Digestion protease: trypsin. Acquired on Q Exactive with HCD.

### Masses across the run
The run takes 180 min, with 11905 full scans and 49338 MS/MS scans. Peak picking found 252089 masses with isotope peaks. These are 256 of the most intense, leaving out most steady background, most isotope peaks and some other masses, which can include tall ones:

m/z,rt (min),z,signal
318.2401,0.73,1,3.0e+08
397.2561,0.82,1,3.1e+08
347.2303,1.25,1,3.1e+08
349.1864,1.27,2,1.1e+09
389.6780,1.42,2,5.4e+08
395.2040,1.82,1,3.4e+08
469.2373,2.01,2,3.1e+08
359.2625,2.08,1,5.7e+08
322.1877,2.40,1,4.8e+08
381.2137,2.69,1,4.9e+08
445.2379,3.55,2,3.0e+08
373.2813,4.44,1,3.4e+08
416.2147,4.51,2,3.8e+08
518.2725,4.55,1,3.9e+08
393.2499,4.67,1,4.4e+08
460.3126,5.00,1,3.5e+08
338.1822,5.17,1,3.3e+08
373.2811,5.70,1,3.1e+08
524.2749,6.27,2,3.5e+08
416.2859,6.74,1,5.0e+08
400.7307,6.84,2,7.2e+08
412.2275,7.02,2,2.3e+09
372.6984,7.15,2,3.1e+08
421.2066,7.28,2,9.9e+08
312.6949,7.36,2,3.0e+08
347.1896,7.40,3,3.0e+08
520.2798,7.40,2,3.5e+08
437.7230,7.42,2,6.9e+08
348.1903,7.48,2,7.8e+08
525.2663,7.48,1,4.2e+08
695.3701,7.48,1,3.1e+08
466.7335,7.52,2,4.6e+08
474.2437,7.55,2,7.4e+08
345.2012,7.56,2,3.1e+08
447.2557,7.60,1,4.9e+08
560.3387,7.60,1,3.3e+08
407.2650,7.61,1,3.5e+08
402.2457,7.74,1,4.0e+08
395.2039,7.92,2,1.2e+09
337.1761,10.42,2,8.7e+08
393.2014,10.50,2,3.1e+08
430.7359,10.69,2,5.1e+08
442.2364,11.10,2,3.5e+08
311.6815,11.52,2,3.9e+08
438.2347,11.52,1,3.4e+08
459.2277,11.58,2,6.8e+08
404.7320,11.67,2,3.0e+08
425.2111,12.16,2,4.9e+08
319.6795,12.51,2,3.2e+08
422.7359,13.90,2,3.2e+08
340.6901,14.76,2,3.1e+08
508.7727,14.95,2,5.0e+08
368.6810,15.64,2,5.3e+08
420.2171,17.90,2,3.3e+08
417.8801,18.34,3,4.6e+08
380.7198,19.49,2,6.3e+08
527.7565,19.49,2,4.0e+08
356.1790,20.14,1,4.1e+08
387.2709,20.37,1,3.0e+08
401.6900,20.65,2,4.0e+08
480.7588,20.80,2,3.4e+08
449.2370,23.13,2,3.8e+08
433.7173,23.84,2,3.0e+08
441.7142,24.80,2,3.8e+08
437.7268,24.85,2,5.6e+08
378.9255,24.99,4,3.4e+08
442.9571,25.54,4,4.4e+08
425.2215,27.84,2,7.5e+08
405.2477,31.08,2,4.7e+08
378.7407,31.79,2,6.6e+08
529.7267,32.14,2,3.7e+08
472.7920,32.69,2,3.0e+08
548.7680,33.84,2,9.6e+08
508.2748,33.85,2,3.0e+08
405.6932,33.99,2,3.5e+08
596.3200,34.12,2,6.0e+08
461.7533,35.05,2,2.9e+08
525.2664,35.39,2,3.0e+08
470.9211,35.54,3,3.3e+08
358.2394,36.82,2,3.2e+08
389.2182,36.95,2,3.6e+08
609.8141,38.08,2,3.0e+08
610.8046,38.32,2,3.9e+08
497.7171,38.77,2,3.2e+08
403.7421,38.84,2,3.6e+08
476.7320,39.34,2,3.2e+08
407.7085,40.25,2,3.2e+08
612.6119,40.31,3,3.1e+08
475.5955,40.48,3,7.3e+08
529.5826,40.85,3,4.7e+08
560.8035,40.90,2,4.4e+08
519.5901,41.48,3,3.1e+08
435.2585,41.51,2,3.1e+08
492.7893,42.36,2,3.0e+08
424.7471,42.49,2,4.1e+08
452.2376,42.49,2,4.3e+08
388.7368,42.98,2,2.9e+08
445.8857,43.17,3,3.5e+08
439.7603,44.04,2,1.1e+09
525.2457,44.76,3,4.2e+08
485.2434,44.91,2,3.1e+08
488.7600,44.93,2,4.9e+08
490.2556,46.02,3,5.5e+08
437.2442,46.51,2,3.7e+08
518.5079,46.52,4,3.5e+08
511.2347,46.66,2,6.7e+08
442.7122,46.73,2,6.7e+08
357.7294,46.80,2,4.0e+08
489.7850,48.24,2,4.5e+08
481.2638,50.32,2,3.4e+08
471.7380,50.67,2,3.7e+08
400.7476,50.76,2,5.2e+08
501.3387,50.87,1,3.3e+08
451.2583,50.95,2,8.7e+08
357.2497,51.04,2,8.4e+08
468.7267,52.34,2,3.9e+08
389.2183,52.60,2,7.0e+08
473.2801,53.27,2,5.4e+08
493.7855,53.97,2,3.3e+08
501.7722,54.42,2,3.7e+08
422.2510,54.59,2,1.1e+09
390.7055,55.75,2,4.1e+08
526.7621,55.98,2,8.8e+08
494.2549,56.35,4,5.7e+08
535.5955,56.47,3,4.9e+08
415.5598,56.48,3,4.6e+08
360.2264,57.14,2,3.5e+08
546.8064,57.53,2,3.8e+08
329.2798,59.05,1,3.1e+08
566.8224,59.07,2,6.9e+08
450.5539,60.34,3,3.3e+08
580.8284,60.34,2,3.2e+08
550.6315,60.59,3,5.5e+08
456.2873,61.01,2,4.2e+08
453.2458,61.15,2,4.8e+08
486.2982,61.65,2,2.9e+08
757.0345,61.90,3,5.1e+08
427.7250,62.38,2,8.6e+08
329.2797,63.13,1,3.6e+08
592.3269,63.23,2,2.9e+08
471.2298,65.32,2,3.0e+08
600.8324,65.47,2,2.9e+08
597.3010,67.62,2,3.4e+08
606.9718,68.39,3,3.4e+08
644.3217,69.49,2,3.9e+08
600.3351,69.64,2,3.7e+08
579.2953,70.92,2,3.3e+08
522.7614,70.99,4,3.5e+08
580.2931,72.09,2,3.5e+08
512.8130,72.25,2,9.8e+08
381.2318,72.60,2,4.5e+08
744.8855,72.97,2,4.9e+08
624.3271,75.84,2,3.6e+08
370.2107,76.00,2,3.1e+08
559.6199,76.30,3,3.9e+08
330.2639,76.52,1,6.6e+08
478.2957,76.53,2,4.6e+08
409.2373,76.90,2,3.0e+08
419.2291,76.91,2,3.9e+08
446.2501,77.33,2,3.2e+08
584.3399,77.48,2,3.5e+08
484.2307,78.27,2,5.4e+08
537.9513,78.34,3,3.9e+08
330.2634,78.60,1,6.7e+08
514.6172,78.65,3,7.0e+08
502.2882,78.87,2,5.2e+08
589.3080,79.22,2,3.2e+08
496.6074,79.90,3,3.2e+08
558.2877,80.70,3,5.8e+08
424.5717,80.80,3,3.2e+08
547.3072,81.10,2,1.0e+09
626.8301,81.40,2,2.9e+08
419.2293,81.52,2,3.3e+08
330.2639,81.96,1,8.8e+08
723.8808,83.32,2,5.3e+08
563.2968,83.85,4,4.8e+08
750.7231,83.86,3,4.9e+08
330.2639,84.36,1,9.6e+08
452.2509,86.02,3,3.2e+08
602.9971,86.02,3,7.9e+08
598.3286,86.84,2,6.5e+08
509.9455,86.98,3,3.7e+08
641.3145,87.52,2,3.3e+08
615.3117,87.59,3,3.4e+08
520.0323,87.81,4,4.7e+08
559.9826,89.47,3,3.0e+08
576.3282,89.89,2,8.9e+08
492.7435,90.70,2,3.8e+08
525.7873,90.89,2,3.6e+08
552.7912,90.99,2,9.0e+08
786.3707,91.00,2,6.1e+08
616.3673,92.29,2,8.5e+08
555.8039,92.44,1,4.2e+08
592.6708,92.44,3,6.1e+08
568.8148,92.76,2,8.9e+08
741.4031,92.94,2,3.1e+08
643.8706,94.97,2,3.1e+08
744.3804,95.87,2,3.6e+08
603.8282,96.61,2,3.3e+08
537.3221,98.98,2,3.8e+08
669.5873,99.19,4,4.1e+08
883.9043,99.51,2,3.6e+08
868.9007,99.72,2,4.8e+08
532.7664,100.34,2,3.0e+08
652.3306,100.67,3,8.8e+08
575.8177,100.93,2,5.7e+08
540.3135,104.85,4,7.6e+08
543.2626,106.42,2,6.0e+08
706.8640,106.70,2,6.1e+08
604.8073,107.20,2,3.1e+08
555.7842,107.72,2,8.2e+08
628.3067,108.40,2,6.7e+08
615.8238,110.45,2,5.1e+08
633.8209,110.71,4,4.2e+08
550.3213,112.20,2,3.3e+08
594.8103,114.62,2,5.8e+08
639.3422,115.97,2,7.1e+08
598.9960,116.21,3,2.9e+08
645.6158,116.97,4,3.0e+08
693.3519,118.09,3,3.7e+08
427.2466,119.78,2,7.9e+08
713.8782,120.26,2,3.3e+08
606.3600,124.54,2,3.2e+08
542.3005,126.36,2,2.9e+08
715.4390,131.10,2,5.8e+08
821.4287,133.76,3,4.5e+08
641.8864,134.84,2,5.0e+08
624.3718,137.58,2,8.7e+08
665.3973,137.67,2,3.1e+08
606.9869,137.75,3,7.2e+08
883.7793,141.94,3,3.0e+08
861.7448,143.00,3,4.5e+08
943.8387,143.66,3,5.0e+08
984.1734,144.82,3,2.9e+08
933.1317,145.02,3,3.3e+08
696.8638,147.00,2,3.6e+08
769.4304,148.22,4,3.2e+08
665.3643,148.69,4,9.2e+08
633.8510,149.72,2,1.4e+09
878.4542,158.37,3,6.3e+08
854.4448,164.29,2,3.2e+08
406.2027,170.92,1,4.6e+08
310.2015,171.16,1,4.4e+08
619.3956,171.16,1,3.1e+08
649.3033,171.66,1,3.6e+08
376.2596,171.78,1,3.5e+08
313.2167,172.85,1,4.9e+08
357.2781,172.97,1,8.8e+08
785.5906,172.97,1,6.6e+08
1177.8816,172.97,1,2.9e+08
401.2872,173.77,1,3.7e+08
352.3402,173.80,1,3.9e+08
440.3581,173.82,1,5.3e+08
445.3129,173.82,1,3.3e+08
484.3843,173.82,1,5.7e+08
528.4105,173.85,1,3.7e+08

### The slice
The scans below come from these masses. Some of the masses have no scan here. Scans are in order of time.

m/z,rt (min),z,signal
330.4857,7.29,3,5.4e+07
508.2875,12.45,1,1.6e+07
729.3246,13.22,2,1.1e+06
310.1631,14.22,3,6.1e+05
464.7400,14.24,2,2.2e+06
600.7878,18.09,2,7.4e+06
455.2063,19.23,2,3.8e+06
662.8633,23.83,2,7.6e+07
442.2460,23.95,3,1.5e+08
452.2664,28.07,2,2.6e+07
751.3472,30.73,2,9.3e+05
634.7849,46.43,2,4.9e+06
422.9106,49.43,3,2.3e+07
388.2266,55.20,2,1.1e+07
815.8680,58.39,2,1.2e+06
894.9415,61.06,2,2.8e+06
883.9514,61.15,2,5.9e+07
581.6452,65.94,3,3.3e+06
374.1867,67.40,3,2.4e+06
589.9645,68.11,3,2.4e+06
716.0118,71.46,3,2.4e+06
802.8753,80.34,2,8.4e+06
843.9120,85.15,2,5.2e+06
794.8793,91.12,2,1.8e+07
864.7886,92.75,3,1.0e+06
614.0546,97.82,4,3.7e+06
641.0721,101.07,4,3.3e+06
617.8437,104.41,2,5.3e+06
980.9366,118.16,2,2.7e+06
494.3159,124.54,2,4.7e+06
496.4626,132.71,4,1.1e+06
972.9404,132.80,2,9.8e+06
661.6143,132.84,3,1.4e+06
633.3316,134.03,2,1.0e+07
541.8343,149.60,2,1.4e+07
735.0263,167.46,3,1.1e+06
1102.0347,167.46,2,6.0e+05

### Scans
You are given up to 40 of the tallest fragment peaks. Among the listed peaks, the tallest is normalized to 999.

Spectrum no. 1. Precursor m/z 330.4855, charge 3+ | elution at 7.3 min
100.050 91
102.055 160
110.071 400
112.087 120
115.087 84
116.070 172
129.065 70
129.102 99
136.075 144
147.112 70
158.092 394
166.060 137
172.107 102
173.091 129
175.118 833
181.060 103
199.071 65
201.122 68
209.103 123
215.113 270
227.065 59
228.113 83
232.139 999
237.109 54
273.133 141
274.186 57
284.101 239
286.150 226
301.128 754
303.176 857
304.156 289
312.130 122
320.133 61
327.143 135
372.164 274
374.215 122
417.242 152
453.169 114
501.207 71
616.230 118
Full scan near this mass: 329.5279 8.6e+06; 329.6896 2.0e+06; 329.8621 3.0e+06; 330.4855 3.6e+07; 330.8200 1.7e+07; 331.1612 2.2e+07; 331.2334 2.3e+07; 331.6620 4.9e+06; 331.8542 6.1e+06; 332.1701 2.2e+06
Plausible peptides:
* TFDHEGQR (about even)
Interpreted peaks: 102.055 = imm. E, 110.071 = imm. H, 112.087 = imm. R-NH3, 158.092 = y1-NH3, 175.118 = y1, 286.150 = y2-NH3, 303.176 = y2, 501.207 = b4

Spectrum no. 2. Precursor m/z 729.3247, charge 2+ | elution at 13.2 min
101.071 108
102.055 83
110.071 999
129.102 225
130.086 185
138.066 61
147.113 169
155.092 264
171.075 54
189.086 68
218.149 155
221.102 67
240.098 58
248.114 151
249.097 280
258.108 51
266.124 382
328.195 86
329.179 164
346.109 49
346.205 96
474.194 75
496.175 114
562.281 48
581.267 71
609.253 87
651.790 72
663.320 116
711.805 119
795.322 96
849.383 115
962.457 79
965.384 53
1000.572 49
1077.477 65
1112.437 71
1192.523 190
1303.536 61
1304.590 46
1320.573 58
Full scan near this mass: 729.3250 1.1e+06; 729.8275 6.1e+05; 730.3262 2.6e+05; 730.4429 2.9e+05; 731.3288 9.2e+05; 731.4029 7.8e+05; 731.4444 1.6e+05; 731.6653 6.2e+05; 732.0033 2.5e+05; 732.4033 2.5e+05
Plausible peptides:
* HQDDLGETSEQAK (almost certain)
Interpreted peaks: 101.071 = imm. Q, 102.055 = imm. E, 110.071 = imm. H, 129.102 = y1-H2O, 130.086 = y1-NH3, 147.113 = y1, 171.075 = int(TS-H2O), 189.086 = int(TS), 218.149 = y2, 240.098 = int(EQ-H2O), 248.114 = b2-H2O, 249.097 = b2-NH3, 258.108 = int(EQ), 266.124 = b2, 328.195 = y3-H2O, 329.179 = y3-NH3, 346.205 = y3, 496.175 = b4, 562.281 = y5, 581.267 = a5, 609.253 = b5, 651.790 = y12-H2O²⁺, 663.320 = y6, 795.322 = b7, 849.383 = y8, 962.457 = y9, 965.384 = b9-H2O, 1077.477 = y10, 1112.437 = b10, 1192.523 = y11, 1303.536 = y12-NH3, 1320.573 = y12

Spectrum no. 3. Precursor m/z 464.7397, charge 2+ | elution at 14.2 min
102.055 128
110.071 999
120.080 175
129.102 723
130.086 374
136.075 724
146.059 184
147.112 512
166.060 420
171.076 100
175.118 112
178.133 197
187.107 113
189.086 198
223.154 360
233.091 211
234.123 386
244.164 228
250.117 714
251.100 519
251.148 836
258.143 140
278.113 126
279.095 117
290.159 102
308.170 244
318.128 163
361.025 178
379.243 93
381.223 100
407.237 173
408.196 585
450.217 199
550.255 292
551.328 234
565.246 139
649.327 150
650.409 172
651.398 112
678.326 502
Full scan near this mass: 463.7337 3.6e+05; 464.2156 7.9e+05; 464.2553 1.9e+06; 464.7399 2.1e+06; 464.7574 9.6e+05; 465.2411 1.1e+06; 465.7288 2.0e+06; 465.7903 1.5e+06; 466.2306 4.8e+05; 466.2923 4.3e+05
Plausible peptides:
* LHLDSSEK (almost certain)
Interpreted peaks: 102.055 = imm. E, 110.071 = imm. H, 129.102 = y1-H2O, 130.086 = y1-NH3, 147.112 = y1, 223.154 = a2, 251.148 = b2, 258.143 = y2-H2O, 408.196 = y7²⁺, 450.217 = y4, 565.246 = y5, 678.326 = y6

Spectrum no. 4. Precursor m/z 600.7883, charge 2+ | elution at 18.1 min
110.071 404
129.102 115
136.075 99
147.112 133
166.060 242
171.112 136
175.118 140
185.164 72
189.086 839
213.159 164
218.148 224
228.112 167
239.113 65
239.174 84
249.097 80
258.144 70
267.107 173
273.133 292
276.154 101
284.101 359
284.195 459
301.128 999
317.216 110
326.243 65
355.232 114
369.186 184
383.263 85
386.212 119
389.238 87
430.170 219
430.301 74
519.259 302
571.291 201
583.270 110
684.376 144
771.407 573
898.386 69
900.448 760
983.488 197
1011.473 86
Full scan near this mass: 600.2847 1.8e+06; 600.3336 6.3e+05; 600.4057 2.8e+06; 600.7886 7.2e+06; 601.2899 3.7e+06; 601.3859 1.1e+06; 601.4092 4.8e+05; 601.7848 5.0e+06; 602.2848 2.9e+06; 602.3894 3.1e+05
Plausible peptides:
* YHESLGQPNR (almost certain)
Interpreted peaks: 110.071 = imm. H, 136.075 = imm. Y, 171.112 = int(LG), 175.118 = y1, 239.113 = int(HE-CO), 249.097 = int(HE-H2O), 258.144 = int(SLG), 267.107 = int(HE), 273.133 = a2, 301.128 = b2, 369.186 = y3-NH3, 386.212 = y3, 430.170 = b3, 519.259 = y9²⁺, 571.291 = y5, 684.376 = y6, 771.407 = y7, 900.448 = y8

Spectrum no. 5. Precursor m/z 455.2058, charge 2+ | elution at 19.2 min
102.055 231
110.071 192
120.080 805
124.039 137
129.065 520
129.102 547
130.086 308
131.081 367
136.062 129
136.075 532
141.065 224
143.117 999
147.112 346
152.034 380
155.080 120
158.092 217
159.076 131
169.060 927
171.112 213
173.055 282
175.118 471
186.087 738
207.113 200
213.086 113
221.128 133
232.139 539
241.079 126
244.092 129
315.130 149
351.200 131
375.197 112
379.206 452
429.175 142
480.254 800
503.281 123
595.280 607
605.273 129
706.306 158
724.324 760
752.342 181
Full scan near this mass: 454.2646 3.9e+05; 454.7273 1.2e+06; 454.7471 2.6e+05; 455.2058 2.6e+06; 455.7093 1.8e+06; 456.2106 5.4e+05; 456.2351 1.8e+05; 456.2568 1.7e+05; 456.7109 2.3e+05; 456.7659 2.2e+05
Plausible peptides:
* GQEDTFGR (almost certain)
Interpreted peaks: 102.055 = imm. E, 120.080 = imm. F, 158.092 = a2, 169.060 = b2-NH3, 175.118 = y1, 186.087 = b2, 232.139 = y2, 315.130 = b3, 379.206 = y3, 480.254 = y4, 595.280 = y5, 706.306 = y6-H2O, 724.324 = y6

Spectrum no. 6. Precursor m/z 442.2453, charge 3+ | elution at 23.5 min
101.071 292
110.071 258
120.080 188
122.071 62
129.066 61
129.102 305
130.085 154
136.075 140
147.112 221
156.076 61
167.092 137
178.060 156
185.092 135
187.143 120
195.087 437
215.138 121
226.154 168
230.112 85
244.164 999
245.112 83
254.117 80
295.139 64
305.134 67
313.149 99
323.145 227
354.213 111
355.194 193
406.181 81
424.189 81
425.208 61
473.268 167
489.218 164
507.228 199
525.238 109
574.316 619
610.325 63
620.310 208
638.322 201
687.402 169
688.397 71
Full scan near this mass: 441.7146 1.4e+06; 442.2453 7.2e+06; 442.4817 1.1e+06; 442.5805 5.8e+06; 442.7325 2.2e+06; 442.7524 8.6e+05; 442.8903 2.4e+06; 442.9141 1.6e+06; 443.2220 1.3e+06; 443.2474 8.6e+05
Plausible peptides:
* GHQTTLITTQPK (almost certain)
Interpreted peaks: 101.071 = imm. Q, 110.071 = imm. H, 129.102 = y1-H2O, 130.085 = y1-NH3, 147.112 = y1, 167.092 = a2, 187.143 = int(TL-CO), 195.087 = b2, 215.138 = int(TL), 226.154 = y2-H2O, 230.112 = int(QT), 244.164 = y2, 254.117 = b5-H2O²⁺, 305.134 = b3-H2O, 323.145 = b3, 354.213 = y3-H2O, 355.194 = y3-NH3, 406.181 = b4-H2O, 424.189 = b4, 473.268 = y4, 507.228 = b5-H2O, 525.238 = b5, 574.316 = y5, 610.325 = a6, 620.310 = b6-H2O, 638.322 = b6, 687.402 = y6

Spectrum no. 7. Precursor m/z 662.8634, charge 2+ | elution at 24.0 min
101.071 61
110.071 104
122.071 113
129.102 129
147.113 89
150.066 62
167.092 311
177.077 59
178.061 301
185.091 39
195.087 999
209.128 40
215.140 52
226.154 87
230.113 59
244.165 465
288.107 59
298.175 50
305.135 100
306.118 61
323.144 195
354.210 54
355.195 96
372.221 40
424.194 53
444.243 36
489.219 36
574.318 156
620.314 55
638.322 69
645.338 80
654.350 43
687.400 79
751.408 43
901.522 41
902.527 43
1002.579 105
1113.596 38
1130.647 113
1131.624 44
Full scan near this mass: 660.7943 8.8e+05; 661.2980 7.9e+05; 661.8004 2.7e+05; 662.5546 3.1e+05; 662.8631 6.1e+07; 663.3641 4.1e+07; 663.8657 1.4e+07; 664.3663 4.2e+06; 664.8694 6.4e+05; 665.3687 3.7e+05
Same neutral mass as scan 6, in a different charge state and at about the same time. The peaks in common include scan 6's b2, b3, b4, b6, y1, y2, y5 and y6.
Plausible peptides:
* GHQTTLITTQPK (almost certain)
Interpreted peaks: 101.071 = imm. Q, 110.071 = imm. H, 129.102 = y1-H2O, 147.113 = y1, 167.092 = a2, 177.077 = b2-H2O, 195.087 = b2, 215.140 = int(TL), 226.154 = y2-H2O, 230.113 = int(QT), 244.165 = y2, 305.135 = b3-H2O, 306.118 = b3-NH3, 323.144 = b3, 354.210 = y3-H2O, 355.195 = y3-NH3, 372.221 = y3, 424.194 = b4, 444.243 = int(QTTL), 574.318 = y5, 620.314 = b6-H2O, 638.322 = b6, 654.350 = parent-NH3²⁺, 687.400 = y6, 751.408 = b7, 901.522 = y8, 902.527 = y8 isotope, 1002.579 = y9, 1130.647 = y10

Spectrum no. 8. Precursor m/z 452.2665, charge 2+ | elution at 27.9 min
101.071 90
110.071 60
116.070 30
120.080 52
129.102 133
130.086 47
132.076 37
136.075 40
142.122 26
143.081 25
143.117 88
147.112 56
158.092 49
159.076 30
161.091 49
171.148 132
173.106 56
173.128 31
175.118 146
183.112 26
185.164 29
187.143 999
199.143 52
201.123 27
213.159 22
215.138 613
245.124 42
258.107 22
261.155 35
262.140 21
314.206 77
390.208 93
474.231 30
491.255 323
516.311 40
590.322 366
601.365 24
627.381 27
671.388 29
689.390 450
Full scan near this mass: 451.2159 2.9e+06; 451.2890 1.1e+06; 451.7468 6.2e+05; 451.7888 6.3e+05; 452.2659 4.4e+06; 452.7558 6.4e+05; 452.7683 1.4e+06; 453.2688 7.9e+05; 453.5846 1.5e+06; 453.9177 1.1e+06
Plausible peptides:
* TLVVTGASR (almost certain)
Interpreted peaks: 158.092 = y1-NH3, 159.076 = int(TG), 171.148 = int(VV-CO), 173.128 = int(VT-CO), 175.118 = y1, 183.112 = int(VT-H2O), 185.164 = int(LV-CO), 187.143 = a2, 199.143 = int(VV), 201.123 = int(VT), 213.159 = int(LV), 215.138 = b2, 245.124 = y2-NH3, 314.206 = b3, 390.208 = y4, 474.231 = y5-NH3, 491.255 = y5, 590.322 = y6, 689.390 = y7

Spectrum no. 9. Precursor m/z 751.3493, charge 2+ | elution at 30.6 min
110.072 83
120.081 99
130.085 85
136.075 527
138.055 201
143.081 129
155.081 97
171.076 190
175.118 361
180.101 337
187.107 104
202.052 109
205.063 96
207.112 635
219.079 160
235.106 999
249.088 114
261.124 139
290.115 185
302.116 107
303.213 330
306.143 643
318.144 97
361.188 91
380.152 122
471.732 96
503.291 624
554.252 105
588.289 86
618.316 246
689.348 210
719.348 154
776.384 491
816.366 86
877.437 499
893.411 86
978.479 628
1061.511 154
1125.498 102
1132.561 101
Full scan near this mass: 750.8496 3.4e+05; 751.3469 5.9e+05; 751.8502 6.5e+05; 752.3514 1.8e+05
Plausible peptides:
* AYAAM(ox)TTSADTGAVR (almost certain)
Interpreted peaks: 136.075 = imm. Y, 143.081 = int(AA), 175.118 = y1, 207.112 = a2, 219.079 = int(AM(ox)), 235.106 = b2, 249.088 = int(M(ox)T), 290.115 = int(AAM(ox)), 306.143 = b3, 503.291 = y5, 554.252 = y11-H2O²⁺, 618.316 = y6, 689.348 = y7, 719.348 = parent-CH4SO²⁺, 776.384 = y8, 877.437 = y9, 978.479 = y10, 1061.511 = y11-CH4SO

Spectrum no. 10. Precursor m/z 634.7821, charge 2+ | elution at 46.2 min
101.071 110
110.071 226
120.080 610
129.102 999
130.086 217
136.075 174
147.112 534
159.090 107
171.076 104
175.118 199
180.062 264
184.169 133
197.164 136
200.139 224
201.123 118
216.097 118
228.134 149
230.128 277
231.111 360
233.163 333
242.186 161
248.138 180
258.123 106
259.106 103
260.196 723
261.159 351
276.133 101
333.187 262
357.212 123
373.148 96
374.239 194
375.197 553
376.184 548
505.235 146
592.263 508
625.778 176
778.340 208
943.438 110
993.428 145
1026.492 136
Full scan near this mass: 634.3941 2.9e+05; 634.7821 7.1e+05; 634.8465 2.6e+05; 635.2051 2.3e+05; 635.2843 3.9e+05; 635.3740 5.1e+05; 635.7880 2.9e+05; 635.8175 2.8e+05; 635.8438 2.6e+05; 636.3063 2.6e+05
Plausible peptides: no peptide assigned

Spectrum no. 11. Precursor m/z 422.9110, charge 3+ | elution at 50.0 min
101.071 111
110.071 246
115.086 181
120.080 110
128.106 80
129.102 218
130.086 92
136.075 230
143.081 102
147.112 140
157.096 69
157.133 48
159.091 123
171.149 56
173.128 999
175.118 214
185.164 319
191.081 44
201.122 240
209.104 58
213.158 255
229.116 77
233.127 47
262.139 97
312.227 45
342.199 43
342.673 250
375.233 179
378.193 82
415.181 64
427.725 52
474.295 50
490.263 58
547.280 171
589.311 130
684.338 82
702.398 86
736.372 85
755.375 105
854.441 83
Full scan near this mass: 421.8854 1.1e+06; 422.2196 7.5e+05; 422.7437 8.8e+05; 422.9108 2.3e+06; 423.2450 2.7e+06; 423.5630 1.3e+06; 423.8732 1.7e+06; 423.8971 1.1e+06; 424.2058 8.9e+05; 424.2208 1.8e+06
Plausible peptides:
* TVLVVAHGN(deam)SLR (almost certain)
Interpreted peaks: 110.071 = imm. H, 173.128 = a2, 175.118 = y1, 185.164 = int(VL-CO), 201.122 = b2, 209.104 = int(AH), 213.158 = int(VL), 312.227 = int(VLV), 342.673 = y6²⁺, 375.233 = y3, 378.193 = y7²⁺, 427.725 = y8²⁺, 490.263 = y4, 547.280 = y5, 684.338 = y6, 755.375 = y7, 854.441 = y8

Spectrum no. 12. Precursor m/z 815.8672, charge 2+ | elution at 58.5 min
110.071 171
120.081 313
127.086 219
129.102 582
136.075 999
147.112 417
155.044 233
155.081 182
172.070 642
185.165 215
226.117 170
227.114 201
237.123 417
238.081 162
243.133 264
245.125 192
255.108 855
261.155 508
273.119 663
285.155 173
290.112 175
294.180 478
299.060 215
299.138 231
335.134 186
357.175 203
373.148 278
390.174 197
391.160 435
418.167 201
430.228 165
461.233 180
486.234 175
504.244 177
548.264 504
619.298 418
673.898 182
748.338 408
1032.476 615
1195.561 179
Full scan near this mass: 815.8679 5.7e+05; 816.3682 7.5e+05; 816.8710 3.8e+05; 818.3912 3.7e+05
Plausible peptides:
* GNTYYGNIEASAENK (almost certain)
Interpreted peaks: 129.102 = y1-H2O, 136.075 = imm. Y, 147.112 = y1, 155.044 = b2-NH3, 172.070 = b2, 243.133 = int(IE), 245.125 = a3, 255.108 = b3-H2O, 261.155 = y2, 273.119 = b3, 285.155 = int(GNI), 335.134 = int(YGN), 357.175 = int(NIE), 418.167 = b4-H2O, 461.233 = y4, 548.264 = y5, 619.298 = y6, 748.338 = y7, 1032.476 = y10, 1195.561 = y11

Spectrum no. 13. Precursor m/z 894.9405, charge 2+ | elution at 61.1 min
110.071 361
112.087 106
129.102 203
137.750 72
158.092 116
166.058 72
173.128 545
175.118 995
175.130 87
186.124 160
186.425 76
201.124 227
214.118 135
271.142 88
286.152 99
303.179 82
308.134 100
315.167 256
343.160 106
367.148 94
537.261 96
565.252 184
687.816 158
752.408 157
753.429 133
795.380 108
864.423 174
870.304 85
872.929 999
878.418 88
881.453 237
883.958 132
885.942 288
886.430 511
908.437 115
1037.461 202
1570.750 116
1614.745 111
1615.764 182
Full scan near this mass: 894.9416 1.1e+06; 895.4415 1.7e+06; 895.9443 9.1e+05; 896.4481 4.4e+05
Plausible peptides:
* TVNVELTEEQAHIQR plus a sodium ion in place of a proton (+21.982 Da), site not determined (highly likely)
Interpreted peaks: 110.071 = imm. H, 112.087 = imm. R-NH3, 158.092 = y1-NH3, 173.128 = a2, 175.118 = y1, 186.124 = int(VN-CO), 201.124 = b2, 214.118 = int(VN), 286.152 = y2-NH3, 303.179 = y2, 315.167 = b3, 537.261 = a5, 565.252 = b5, 752.408 = y6, 864.423 = y7-NH3, 881.453 = y7, 885.942 = parent-H2O²⁺, 886.430 = parent-NH3²⁺, 908.437 = b8, 1037.461 = b9, 1570.750 = y13-H2O, 1614.745 = b14

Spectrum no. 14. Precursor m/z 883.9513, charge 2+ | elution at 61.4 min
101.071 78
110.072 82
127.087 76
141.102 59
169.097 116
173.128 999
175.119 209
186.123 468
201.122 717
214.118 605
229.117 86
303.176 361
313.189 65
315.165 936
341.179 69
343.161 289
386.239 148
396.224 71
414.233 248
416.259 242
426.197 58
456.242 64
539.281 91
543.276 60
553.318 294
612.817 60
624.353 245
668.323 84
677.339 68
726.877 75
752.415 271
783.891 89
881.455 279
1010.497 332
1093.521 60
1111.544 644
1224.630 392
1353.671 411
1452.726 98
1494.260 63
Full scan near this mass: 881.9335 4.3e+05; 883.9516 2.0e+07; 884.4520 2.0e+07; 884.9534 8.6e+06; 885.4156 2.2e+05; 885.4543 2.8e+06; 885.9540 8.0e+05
Against scan 13, the neutral mass is about 21.98 Da lighter. Shared peaks include scan 13's b2, b3, y1, y2, y6 and y7. Moved by the same mass: that scan's b5 to 543.276.
Plausible peptides:
* TVNVELTEEQAHIQR (almost certain)
Interpreted peaks: 101.071 = imm. Q, 110.072 = imm. H, 173.128 = a2, 175.119 = y1, 186.123 = int(VN-CO), 201.122 = b2, 214.118 = int(VN), 229.117 = int(VE), 303.176 = y2, 315.165 = b3, 343.161 = int(NVE), 386.239 = a4, 396.224 = b4-H2O, 414.233 = b4, 416.259 = y3, 456.242 = int(NVEL), 543.276 = b5, 553.318 = y4, 612.817 = y10²⁺, 624.353 = y5, 677.339 = y11²⁺, 726.877 = y12²⁺, 752.415 = y6, 783.891 = y13²⁺, 881.455 = y7, 1010.497 = y8, 1111.544 = y9, 1224.630 = y10, 1353.671 = y11, 1452.726 = y12

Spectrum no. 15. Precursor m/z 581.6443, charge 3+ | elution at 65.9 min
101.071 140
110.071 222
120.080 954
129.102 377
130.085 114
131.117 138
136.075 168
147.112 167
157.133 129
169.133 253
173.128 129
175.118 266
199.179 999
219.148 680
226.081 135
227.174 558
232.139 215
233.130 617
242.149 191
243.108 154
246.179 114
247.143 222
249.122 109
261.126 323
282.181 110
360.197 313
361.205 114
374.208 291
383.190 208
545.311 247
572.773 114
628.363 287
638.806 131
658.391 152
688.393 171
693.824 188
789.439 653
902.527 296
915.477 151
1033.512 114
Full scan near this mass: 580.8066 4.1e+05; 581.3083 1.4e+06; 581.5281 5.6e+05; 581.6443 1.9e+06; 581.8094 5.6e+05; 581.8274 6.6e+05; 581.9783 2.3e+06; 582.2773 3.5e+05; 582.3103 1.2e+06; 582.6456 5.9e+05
Plausible peptides:
* LLIQNQDEMLK(cam)QGR (highly likely)
Interpreted peaks: 101.071 = imm. Q, 175.118 = y1, 199.179 = a2, 227.174 = b2, 232.139 = y2, 360.197 = y3, 545.311 = y4, 572.773 = y9-NH3²⁺, 658.391 = y5, 693.824 = y11-NH3²⁺, 789.439 = y6, 1033.512 = y8

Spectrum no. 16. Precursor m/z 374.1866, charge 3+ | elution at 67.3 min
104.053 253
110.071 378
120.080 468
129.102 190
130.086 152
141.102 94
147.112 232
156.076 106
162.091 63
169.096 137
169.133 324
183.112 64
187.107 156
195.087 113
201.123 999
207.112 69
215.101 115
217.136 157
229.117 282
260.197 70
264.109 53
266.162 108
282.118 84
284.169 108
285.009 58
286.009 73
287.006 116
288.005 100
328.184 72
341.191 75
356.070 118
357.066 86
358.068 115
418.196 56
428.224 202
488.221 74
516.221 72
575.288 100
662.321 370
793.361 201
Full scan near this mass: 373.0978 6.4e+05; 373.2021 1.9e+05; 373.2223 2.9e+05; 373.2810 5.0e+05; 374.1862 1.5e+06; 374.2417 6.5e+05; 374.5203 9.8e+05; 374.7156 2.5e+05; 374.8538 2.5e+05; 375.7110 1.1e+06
Plausible peptides:
* VDLMSFSGHK (almost certain)
Interpreted peaks: 104.053 = imm. M, 110.071 = imm. H, 120.080 = imm. F, 129.102 = y1-H2O, 130.086 = y1-NH3, 147.112 = y1, 187.107 = a2, 195.087 = int(GH), 201.123 = int(DL-CO), 215.101 = b2, 229.117 = int(DL), 264.109 = int(SGH-H2O), 266.162 = y2-H2O, 282.118 = int(SGH), 284.169 = y2, 328.184 = b3, 341.191 = y3, 428.224 = y4, 575.288 = y5, 662.321 = y6, 793.361 = y7

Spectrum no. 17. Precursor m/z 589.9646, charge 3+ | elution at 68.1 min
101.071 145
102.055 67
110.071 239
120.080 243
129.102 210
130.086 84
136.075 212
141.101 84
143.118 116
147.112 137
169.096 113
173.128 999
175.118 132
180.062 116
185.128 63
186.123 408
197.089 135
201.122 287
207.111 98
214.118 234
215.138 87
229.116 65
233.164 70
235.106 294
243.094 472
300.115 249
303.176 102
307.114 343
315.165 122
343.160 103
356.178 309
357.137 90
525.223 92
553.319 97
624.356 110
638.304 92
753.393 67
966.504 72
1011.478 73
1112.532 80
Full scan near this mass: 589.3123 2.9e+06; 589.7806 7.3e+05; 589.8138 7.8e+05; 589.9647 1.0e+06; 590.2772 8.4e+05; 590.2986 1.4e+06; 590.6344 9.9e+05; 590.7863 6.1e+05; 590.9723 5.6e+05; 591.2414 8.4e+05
Compared with scan 14, this peptide measures about 0.98 Da heavier. Recurring here: scan 14's b2, b3, y1, y2, y4 and y5. Moved by the same mass: that scan's y6 to 753.393, y8 to 1011.478, y9 to 1112.532.
Plausible peptides:
* TVNVELTEEQ(deam)AHIQR (almost certain)
Interpreted peaks: 101.071 = imm. Q, 102.055 = imm. E, 110.071 = imm. H, 173.128 = a2, 175.118 = y1, 201.122 = b2, 303.176 = y2, 315.165 = b3, 343.160 = int(NVE), 553.319 = y4, 624.356 = y5, 753.393 = y6, 1011.478 = y8, 1112.532 = y9

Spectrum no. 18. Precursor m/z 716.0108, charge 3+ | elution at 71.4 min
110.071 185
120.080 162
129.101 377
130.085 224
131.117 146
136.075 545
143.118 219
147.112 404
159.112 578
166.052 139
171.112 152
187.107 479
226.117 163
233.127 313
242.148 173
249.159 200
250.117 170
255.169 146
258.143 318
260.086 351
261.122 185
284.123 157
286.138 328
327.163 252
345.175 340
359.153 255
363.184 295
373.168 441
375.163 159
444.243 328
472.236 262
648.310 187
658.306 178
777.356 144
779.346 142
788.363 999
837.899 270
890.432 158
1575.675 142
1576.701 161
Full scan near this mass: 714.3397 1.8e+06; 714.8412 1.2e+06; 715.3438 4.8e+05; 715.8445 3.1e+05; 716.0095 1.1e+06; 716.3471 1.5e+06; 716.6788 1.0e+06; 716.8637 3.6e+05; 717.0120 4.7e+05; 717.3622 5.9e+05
Plausible peptides:
* VSDGIVPYNSSHLEGVESEK (almost certain)
Interpreted peaks: 110.071 = imm. H, 129.101 = y1-H2O, 130.085 = y1-NH3, 136.075 = imm. Y, 143.118 = int(GI-CO), 147.112 = y1, 159.112 = a2, 171.112 = int(GI), 187.107 = b2, 233.127 = int(PY-CO), 258.143 = y2-H2O, 260.086 = int(SDG), 261.122 = int(PY), 284.123 = b3-H2O, 286.138 = int(DGI), 345.175 = y3-H2O, 359.153 = b4, 363.184 = y3, 373.168 = int(SDGI), 375.163 = int(PYN), 444.243 = a5, 472.236 = b5, 648.310 = y6, 658.306 = y12²⁺, 777.356 = y7, 779.346 = y14-H2O²⁺, 788.363 = y14²⁺, 837.899 = y15²⁺, 890.432 = y8

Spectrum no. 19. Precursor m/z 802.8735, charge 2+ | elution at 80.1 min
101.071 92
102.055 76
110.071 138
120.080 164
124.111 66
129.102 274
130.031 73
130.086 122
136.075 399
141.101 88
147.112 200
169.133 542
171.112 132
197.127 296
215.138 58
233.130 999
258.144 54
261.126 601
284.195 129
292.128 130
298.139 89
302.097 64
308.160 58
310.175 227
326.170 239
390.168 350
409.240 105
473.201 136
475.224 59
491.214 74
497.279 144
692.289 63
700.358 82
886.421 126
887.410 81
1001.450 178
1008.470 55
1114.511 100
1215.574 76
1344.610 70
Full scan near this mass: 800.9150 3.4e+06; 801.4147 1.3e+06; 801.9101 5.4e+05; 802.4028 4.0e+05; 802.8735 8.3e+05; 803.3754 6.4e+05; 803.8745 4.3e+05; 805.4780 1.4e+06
Plausible peptides:
* M(ox)LETLDGEYQVYK (almost certain)
Interpreted peaks: 101.071 = imm. Q, 102.055 = imm. E, 129.102 = y1-H2O, 130.086 = y1-NH3, 136.075 = imm. Y, 147.112 = y1, 197.127 = b2-CH4SO, 215.138 = int(TL), 233.130 = a2, 261.126 = b2, 292.128 = int(YQ), 302.097 = int(DGE), 310.175 = y2, 326.170 = b3-CH4SO, 390.168 = b3, 409.240 = y3, 473.201 = b4-H2O, 491.214 = b4, 700.358 = y5, 886.421 = y7, 1001.450 = y8, 1215.574 = y10, 1344.610 = y11

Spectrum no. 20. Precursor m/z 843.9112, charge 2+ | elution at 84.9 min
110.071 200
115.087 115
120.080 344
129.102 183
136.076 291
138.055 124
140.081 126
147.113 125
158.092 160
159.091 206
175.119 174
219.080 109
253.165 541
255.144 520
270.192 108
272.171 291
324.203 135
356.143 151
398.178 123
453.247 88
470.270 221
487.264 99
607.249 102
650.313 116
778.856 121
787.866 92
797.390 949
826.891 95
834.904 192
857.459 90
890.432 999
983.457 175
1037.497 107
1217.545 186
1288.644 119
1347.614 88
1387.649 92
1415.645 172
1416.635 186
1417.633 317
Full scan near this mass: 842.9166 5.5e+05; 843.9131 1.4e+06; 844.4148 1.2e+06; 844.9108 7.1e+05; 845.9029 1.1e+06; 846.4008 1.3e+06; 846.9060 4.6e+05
Plausible peptides:
* IRAESFADFYSQPR (almost certain)
Interpreted peaks: 120.080 = imm. F, 136.076 = imm. Y, 158.092 = y1-NH3, 175.119 = y1, 253.165 = b2-NH3, 255.144 = y2-NH3, 270.192 = b2, 272.171 = y2, 324.203 = b3-NH3, 453.247 = b4-NH3, 470.270 = b4, 487.264 = y4, 650.313 = y5, 778.856 = y13-NH3²⁺, 797.390 = y6, 834.904 = parent-H2O²⁺, 890.432 = b8, 983.457 = y8, 1037.497 = b9, 1217.545 = y10, 1415.645 = b12, 1417.633 = y12

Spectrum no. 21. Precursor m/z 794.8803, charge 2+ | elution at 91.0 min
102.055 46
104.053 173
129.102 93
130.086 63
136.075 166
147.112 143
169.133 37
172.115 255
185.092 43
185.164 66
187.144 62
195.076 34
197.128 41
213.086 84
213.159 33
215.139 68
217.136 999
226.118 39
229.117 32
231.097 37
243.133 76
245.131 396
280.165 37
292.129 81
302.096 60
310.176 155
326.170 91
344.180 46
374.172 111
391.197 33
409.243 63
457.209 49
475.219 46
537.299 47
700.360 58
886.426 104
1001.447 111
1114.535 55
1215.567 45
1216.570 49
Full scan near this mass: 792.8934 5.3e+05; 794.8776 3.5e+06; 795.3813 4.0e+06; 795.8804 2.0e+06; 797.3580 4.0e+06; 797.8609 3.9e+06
Compared with scan 19, the neutral mass is about 15.99 Da lighter. The peaks in common include scan 19's y1, y2, y3, y5, y7, y8 and y10. Moved by the same mass: that scan's b3 to 374.172, b4 to 475.219.
Plausible peptides:
* MLETLDGEYQVYK (almost certain)
Interpreted peaks: 102.055 = imm. E, 104.053 = imm. M, 129.102 = y1-H2O, 130.086 = y1-NH3, 136.075 = imm. Y, 147.112 = y1, 187.144 = int(TL-CO), 197.128 = int(TL-H2O), 213.086 = int(ET-H2O), 215.139 = int(TL), 217.136 = a2, 229.117 = int(LD), 231.097 = int(ET), 243.133 = int(LE), 245.131 = b2, 292.129 = int(YQ), 302.096 = int(DGE), 310.176 = y2, 326.170 = int(LET-H2O), 344.180 = int(LET), 374.172 = b3, 391.197 = int(YQV), 409.243 = y3, 457.209 = b4-H2O, 475.219 = b4, 537.299 = y4, 700.360 = y5, 886.426 = y7, 1001.447 = y8, 1114.535 = y9, 1215.567 = y10, 1216.570 = y10 isotope

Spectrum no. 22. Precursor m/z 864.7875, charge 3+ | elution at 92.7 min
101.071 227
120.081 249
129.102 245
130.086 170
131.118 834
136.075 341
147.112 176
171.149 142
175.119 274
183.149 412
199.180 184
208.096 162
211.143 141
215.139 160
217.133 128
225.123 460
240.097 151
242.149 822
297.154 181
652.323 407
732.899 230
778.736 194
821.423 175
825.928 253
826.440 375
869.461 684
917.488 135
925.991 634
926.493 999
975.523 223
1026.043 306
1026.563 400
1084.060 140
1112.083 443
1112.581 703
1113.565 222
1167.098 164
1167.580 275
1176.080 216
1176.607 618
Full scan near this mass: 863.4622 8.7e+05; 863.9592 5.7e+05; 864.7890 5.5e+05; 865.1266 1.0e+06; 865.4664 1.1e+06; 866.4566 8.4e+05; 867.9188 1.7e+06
Plausible peptides:
* LQQGDTVISGETAPIRPGNC(cam)LPLR (highly likely)
Interpreted peaks: 101.071 = imm. Q, 175.119 = y1, 183.149 = int(PI-CO), 211.143 = int(PI), 225.123 = b2-NH3, 242.149 = b2, 732.899 = y13²⁺, 825.928 = y15²⁺, 869.461 = y16²⁺, 917.488 = y17-NH3²⁺, 925.991 = y17²⁺, 926.493 = y8, 975.523 = y18²⁺, 1026.043 = y19²⁺, 1112.083 = y21²⁺, 1112.581 = y21²⁺ isotope, 1167.098 = y22-H2O²⁺, 1167.580 = y22-NH3²⁺

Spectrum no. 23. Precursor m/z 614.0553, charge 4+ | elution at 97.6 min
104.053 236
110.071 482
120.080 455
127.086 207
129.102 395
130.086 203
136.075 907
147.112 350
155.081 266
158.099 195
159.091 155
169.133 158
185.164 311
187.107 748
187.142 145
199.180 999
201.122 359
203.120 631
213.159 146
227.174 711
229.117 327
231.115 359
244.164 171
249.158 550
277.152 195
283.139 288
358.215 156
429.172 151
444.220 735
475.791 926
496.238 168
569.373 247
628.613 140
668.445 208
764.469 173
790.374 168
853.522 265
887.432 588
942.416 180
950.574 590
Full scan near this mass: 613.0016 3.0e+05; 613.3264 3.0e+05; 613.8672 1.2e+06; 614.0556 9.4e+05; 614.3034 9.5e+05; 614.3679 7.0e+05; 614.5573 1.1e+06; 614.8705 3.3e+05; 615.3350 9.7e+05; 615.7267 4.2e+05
Plausible peptides:
* LLMVIGPC(cam)SIHDVNAAHEYADK (about even)
Interpreted peaks: 104.053 = imm. M, 110.071 = imm. H, 129.102 = y1-H2O, 130.086 = y1-NH3, 136.075 = imm. Y, 147.112 = y1, 199.180 = a2, 227.174 = b2, 358.215 = b3, 496.238 = y4, 628.613 = y17³⁺, 942.416 = y17²⁺

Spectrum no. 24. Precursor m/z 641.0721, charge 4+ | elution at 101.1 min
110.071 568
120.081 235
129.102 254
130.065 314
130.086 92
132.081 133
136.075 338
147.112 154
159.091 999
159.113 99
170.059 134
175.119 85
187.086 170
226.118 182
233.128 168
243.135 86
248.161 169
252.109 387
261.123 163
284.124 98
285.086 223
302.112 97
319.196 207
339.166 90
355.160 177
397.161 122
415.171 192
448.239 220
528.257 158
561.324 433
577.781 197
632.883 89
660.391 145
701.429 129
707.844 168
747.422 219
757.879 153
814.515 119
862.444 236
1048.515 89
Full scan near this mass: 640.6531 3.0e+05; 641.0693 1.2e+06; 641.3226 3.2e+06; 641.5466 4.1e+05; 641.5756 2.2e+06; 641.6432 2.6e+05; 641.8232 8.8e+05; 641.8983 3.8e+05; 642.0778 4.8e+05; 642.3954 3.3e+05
Plausible peptides: no reliable match

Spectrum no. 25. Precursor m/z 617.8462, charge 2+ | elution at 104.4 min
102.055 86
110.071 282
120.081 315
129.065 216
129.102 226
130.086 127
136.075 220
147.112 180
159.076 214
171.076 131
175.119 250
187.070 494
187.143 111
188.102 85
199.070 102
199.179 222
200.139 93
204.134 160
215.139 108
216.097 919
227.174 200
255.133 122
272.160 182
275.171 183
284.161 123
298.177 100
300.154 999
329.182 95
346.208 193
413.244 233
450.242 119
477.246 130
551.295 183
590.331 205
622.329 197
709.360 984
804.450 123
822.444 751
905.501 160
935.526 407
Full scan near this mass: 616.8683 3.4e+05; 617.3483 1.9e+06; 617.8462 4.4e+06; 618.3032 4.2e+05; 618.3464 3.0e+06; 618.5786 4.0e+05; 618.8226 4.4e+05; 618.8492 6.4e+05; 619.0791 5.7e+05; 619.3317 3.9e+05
Plausible peptides:
* TNLTTIIMAAGK isolated at M+1 (almost certain)
Interpreted peaks: 129.102 = y1-H2O, 130.086 = y1-NH3, 147.112 = y1, 188.102 = a2, 199.070 = b2-NH3, 204.134 = y2, 216.097 = b2, 275.171 = y3, 329.182 = b3, 346.208 = y4, 477.246 = y5, 590.331 = y6, 804.450 = y8, 905.501 = y9

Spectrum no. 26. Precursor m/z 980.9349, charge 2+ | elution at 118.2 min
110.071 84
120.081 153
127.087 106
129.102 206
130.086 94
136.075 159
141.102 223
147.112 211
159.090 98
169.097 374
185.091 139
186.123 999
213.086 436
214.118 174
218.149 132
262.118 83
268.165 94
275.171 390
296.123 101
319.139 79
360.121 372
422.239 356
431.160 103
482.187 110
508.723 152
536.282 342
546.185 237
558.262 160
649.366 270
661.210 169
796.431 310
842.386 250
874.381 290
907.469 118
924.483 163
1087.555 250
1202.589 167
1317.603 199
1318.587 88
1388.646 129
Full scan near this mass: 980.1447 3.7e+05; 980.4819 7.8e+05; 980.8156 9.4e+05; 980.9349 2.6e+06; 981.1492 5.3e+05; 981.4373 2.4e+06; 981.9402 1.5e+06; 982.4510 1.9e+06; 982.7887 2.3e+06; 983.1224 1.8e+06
Plausible peptides:
* NVPDM(ox)ADDYQFLNFGAK (almost certain)
Interpreted peaks: 120.081 = imm. F, 129.102 = y1-H2O, 130.086 = y1-NH3, 136.075 = imm. Y, 147.112 = y1, 185.091 = int(PD-CO), 186.123 = a2, 213.086 = int(PD), 214.118 = b2, 218.149 = y2, 262.118 = int(NF), 275.171 = y3, 319.139 = int(NFG), 360.121 = int(PDM(ox)), 422.239 = y4, 431.160 = int(PDM(ox)A), 536.282 = y5, 546.185 = int(PDM(ox)AD), 649.366 = y6, 661.210 = int(PDM(ox)ADD), 796.431 = y7, 842.386 = y15-CH4SO²⁺, 874.381 = y15²⁺, 907.469 = y8-NH3, 924.483 = y8, 1087.555 = y9, 1202.589 = y10, 1317.603 = y11, 1388.646 = y12

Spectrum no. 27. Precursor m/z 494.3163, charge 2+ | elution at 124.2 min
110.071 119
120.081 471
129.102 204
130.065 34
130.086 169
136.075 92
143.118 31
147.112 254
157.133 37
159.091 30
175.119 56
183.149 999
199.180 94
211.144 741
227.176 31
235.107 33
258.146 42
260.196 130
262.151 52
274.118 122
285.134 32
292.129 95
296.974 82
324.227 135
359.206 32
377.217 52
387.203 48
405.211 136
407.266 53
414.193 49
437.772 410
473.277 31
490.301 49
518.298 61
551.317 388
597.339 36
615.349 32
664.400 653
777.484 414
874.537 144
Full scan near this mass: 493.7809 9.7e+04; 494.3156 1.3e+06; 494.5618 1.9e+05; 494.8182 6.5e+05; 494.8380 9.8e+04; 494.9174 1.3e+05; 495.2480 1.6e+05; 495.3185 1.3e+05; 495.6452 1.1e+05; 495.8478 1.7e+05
Plausible peptides:
* IPLIGSFLK (about even)
* LPLIGSFLK (about even)
Interpreted peaks, assuming the first: 120.081 = imm. F, 129.102 = y1-H2O, 130.086 = y1-NH3, 147.112 = y1, 183.149 = a2, 199.180 = int(LI-CO), 211.144 = b2, 227.176 = int(LI), 235.107 = int(SF), 258.146 = int(IGS), 260.196 = y2, 274.118 = int(GSF-H2O), 292.129 = int(GSF), 324.227 = b3, 405.211 = int(IGSF), 407.266 = y3, 437.772 = y8²⁺, 551.317 = y5, 615.349 = int(PLIGSF), 664.400 = y6, 777.484 = y7, 874.537 = y8

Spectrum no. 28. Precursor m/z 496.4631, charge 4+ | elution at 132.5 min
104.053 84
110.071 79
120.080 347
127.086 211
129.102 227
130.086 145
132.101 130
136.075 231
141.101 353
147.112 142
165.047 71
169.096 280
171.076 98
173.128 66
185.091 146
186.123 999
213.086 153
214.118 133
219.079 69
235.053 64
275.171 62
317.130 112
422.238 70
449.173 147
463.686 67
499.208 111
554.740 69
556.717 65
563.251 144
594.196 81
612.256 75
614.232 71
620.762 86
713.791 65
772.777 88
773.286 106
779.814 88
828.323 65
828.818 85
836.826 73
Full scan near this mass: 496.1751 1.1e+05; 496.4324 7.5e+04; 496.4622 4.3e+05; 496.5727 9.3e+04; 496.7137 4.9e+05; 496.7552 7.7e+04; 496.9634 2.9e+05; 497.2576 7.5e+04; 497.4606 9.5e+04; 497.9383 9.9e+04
Plausible peptides:
* NVPDMADDYQFLNFGAK plus a calcium ion in place of two protons (+37.947 Da), site not determined (about even)
Interpreted peaks: 104.053 = imm. M, 120.080 = imm. F, 129.102 = y1-H2O, 130.086 = y1-NH3, 136.075 = imm. Y, 147.112 = y1, 185.091 = int(PD-CO), 186.123 = a2, 213.086 = int(PD), 214.118 = b2, 275.171 = y3, 422.238 = y4, 612.256 = y10-NH3²⁺, 620.762 = y10²⁺, 713.791 = y12²⁺, 828.323 = y14-NH3²⁺, 828.818 = y14-NH3²⁺ isotope, 836.826 = y14²⁺

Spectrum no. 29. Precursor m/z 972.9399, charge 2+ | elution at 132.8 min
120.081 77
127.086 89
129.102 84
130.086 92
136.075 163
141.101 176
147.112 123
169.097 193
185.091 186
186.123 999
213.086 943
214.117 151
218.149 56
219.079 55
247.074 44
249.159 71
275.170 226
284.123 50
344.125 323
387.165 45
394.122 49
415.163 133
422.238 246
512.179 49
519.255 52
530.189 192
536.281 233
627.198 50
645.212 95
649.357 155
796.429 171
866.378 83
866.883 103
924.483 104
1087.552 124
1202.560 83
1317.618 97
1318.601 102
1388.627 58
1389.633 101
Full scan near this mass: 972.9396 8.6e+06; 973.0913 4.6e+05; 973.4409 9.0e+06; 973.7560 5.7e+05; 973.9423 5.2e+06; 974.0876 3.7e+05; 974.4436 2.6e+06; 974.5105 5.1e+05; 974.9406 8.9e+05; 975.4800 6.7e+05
Relative to scan 26, the neutral mass is about 15.99 Da lighter. Recurring here: scan 26's y4, y5, y6, y7, y8, y9, y11 and y12. Shifted by that mass, divided by the ion's charge: that scan's y15²⁺ to 866.378.
Plausible peptides:
* NVPDMADDYQFLNFGAK (almost certain)
Interpreted peaks: 120.081 = imm. F, 129.102 = y1-H2O, 130.086 = y1-NH3, 136.075 = imm. Y, 147.112 = y1, 185.091 = int(PD-CO), 186.123 = a2, 213.086 = int(PD), 214.117 = b2, 218.149 = y2, 219.079 = int(DM-CO), 247.074 = int(DM), 275.170 = y3, 344.125 = int(PDM), 394.122 = int(DDY), 415.163 = int(PDMA), 422.238 = y4, 519.255 = y5-NH3, 530.189 = int(PDMAD), 536.281 = y5, 645.212 = int(PDMADD), 649.357 = y6, 796.429 = y7, 866.378 = y15²⁺, 866.883 = y15²⁺ isotope, 924.483 = y8, 1087.552 = y9, 1202.560 = y10, 1317.618 = y11, 1388.627 = y12

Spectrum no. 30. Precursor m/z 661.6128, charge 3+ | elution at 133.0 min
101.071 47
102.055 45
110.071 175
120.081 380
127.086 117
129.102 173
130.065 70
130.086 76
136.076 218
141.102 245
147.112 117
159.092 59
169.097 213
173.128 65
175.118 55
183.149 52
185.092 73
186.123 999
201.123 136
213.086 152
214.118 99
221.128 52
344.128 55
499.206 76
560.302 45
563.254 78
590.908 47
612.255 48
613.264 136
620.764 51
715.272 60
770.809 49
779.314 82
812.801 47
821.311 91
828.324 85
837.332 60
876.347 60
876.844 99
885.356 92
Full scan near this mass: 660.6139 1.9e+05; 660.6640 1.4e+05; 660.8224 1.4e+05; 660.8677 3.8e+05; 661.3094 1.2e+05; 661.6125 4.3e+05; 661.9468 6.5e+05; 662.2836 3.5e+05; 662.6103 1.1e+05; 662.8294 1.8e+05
Plausible peptides:
* NVPDMADDYQFLNFGAK + a calcium ion in place of two protons (+37.947 Da) (site open) (less likely)
Interpreted peaks: 101.071 = imm. Q, 120.081 = imm. F, 129.102 = y1-H2O, 130.086 = y1-NH3, 136.076 = imm. Y, 147.112 = y1, 185.092 = int(PD-CO), 186.123 = a2, 201.123 = y2-NH3, 213.086 = int(PD), 214.118 = b2, 344.128 = int(PDM), 612.255 = y10-NH3²⁺, 620.764 = y10²⁺, 770.809 = y13-NH3²⁺, 779.314 = y13²⁺, 828.324 = y14-NH3²⁺, 876.347 = y15-H2O²⁺, 876.844 = y15-NH3²⁺, 885.356 = y15²⁺

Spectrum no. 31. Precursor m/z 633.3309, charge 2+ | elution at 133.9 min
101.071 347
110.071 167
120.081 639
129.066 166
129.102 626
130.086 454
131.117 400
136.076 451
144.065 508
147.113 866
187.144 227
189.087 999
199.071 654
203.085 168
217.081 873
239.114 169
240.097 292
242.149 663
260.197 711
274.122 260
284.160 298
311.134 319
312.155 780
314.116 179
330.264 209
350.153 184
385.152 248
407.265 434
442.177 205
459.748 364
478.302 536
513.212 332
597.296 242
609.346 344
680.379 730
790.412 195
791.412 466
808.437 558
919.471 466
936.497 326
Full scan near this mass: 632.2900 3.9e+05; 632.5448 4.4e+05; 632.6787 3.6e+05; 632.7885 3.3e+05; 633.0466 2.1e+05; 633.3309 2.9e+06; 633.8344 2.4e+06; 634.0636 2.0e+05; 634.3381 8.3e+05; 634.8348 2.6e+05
Plausible peptides:
* DTLQQAMAFLK (almost certain)
Interpreted peaks: 101.071 = imm. Q, 120.081 = imm. F, 129.102 = y1-H2O, 130.086 = y1-NH3, 147.113 = y1, 189.087 = a2, 199.071 = b2-H2O, 203.085 = int(AM), 217.081 = b2, 242.149 = int(LQ), 260.197 = y2, 274.122 = int(AMA), 312.155 = b3-H2O, 350.153 = int(MAF), 407.265 = y3, 478.302 = y4, 609.346 = y5, 680.379 = y6, 791.412 = y7-NH3, 808.437 = y7, 919.471 = y8-NH3, 936.497 = y8

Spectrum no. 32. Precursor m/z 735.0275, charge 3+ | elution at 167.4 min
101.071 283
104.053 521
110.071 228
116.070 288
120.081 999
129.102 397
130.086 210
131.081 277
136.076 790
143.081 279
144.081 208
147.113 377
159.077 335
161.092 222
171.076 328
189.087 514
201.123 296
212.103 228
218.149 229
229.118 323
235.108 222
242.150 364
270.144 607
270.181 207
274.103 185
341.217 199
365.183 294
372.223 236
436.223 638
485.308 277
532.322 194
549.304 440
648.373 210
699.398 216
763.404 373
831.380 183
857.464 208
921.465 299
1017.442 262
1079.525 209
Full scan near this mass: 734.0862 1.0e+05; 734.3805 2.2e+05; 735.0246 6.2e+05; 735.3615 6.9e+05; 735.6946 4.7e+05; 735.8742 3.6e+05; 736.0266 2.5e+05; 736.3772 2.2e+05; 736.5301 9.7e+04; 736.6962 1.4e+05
Plausible peptides:
* STVEAFLQTM(ox)SASADVLAM(ox)AK (almost certain)
Interpreted peaks: 101.071 = imm. Q, 104.053 = imm. M, 120.081 = imm. F, 129.102 = y1-H2O, 130.086 = y1-NH3, 131.081 = int(SA-CO), 147.113 = y1, 159.077 = int(SA), 161.092 = a2, 171.076 = b2-H2O, 189.087 = b2, 201.123 = y2-NH3, 218.149 = y2, 229.118 = int(VE), 242.150 = int(LQ), 270.144 = b3-H2O, 274.103 = int(SAD), 365.183 = y3, 372.223 = y4-CH4SO, 436.223 = y4, 485.308 = y5-CH4SO, 549.304 = y5, 648.373 = y6, 699.398 = y7-CH4SO, 763.404 = y7, 921.465 = y9, 1079.525 = y11

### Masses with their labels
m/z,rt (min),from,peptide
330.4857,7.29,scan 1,TFDHEGQR (only a guess)
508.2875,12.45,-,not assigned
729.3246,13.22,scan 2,HQDDLGETSEQAK
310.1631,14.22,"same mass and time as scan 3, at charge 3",LHLDSSEK
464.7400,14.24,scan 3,LHLDSSEK
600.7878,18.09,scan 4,YHESLGQPNR
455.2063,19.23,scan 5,GQEDTFGR
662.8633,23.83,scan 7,GHQTTLITTQPK
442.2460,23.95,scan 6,GHQTTLITTQPK
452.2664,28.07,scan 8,TLVVTGASR
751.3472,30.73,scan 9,AYAAM(ox)TTSADTGAVR
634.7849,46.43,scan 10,not assigned
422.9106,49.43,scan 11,TVLVVAHGN(deam)SLR
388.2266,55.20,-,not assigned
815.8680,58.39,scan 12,GNTYYGNIEASAENK
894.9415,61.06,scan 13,TVNVELTEEQAHIQR with a sodium ion in place of a proton (+21.982 Da); the site is not settled
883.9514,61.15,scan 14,TVNVELTEEQAHIQR
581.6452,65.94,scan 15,LLIQNQDEMLK(cam)QGR
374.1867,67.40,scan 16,VDLMSFSGHK
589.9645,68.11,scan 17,TVNVELTEEQ(deam)AHIQR
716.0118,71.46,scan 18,VSDGIVPYNSSHLEGVESEK
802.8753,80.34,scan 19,M(ox)LETLDGEYQVYK
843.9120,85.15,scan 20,IRAESFADFYSQPR
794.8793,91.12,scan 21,MLETLDGEYQVYK
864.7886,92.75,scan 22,LQQGDTVISGETAPIRPGNC(cam)LPLR
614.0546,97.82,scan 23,LLMVIGPC(cam)SIHDVNAAHEYADK (uncertain)
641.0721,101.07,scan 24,not assigned
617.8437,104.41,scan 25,TNLTTIIMAAGK isolated at M+1
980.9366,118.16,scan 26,NVPDM(ox)ADDYQFLNFGAK
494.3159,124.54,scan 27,IPLIGSFLK (I or L uncertain)
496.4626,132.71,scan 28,"NVPDMADDYQFLNFGAK plus a calcium ion in place of two protons (+37.947 Da), site not determined (only a guess)"
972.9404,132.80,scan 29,NVPDMADDYQFLNFGAK
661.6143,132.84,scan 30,"NVPDMADDYQFLNFGAK and a calcium ion in place of two protons (+37.947 Da), position not fixed by the fragments (only a guess)"
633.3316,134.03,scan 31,DTLQQAMAFLK
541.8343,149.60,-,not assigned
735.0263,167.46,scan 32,STVEAFLQTM(ox)SASADVLAM(ox)AK
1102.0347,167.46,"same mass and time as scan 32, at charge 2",STVEAFLQTM(ox)SASADVLAM(ox)AK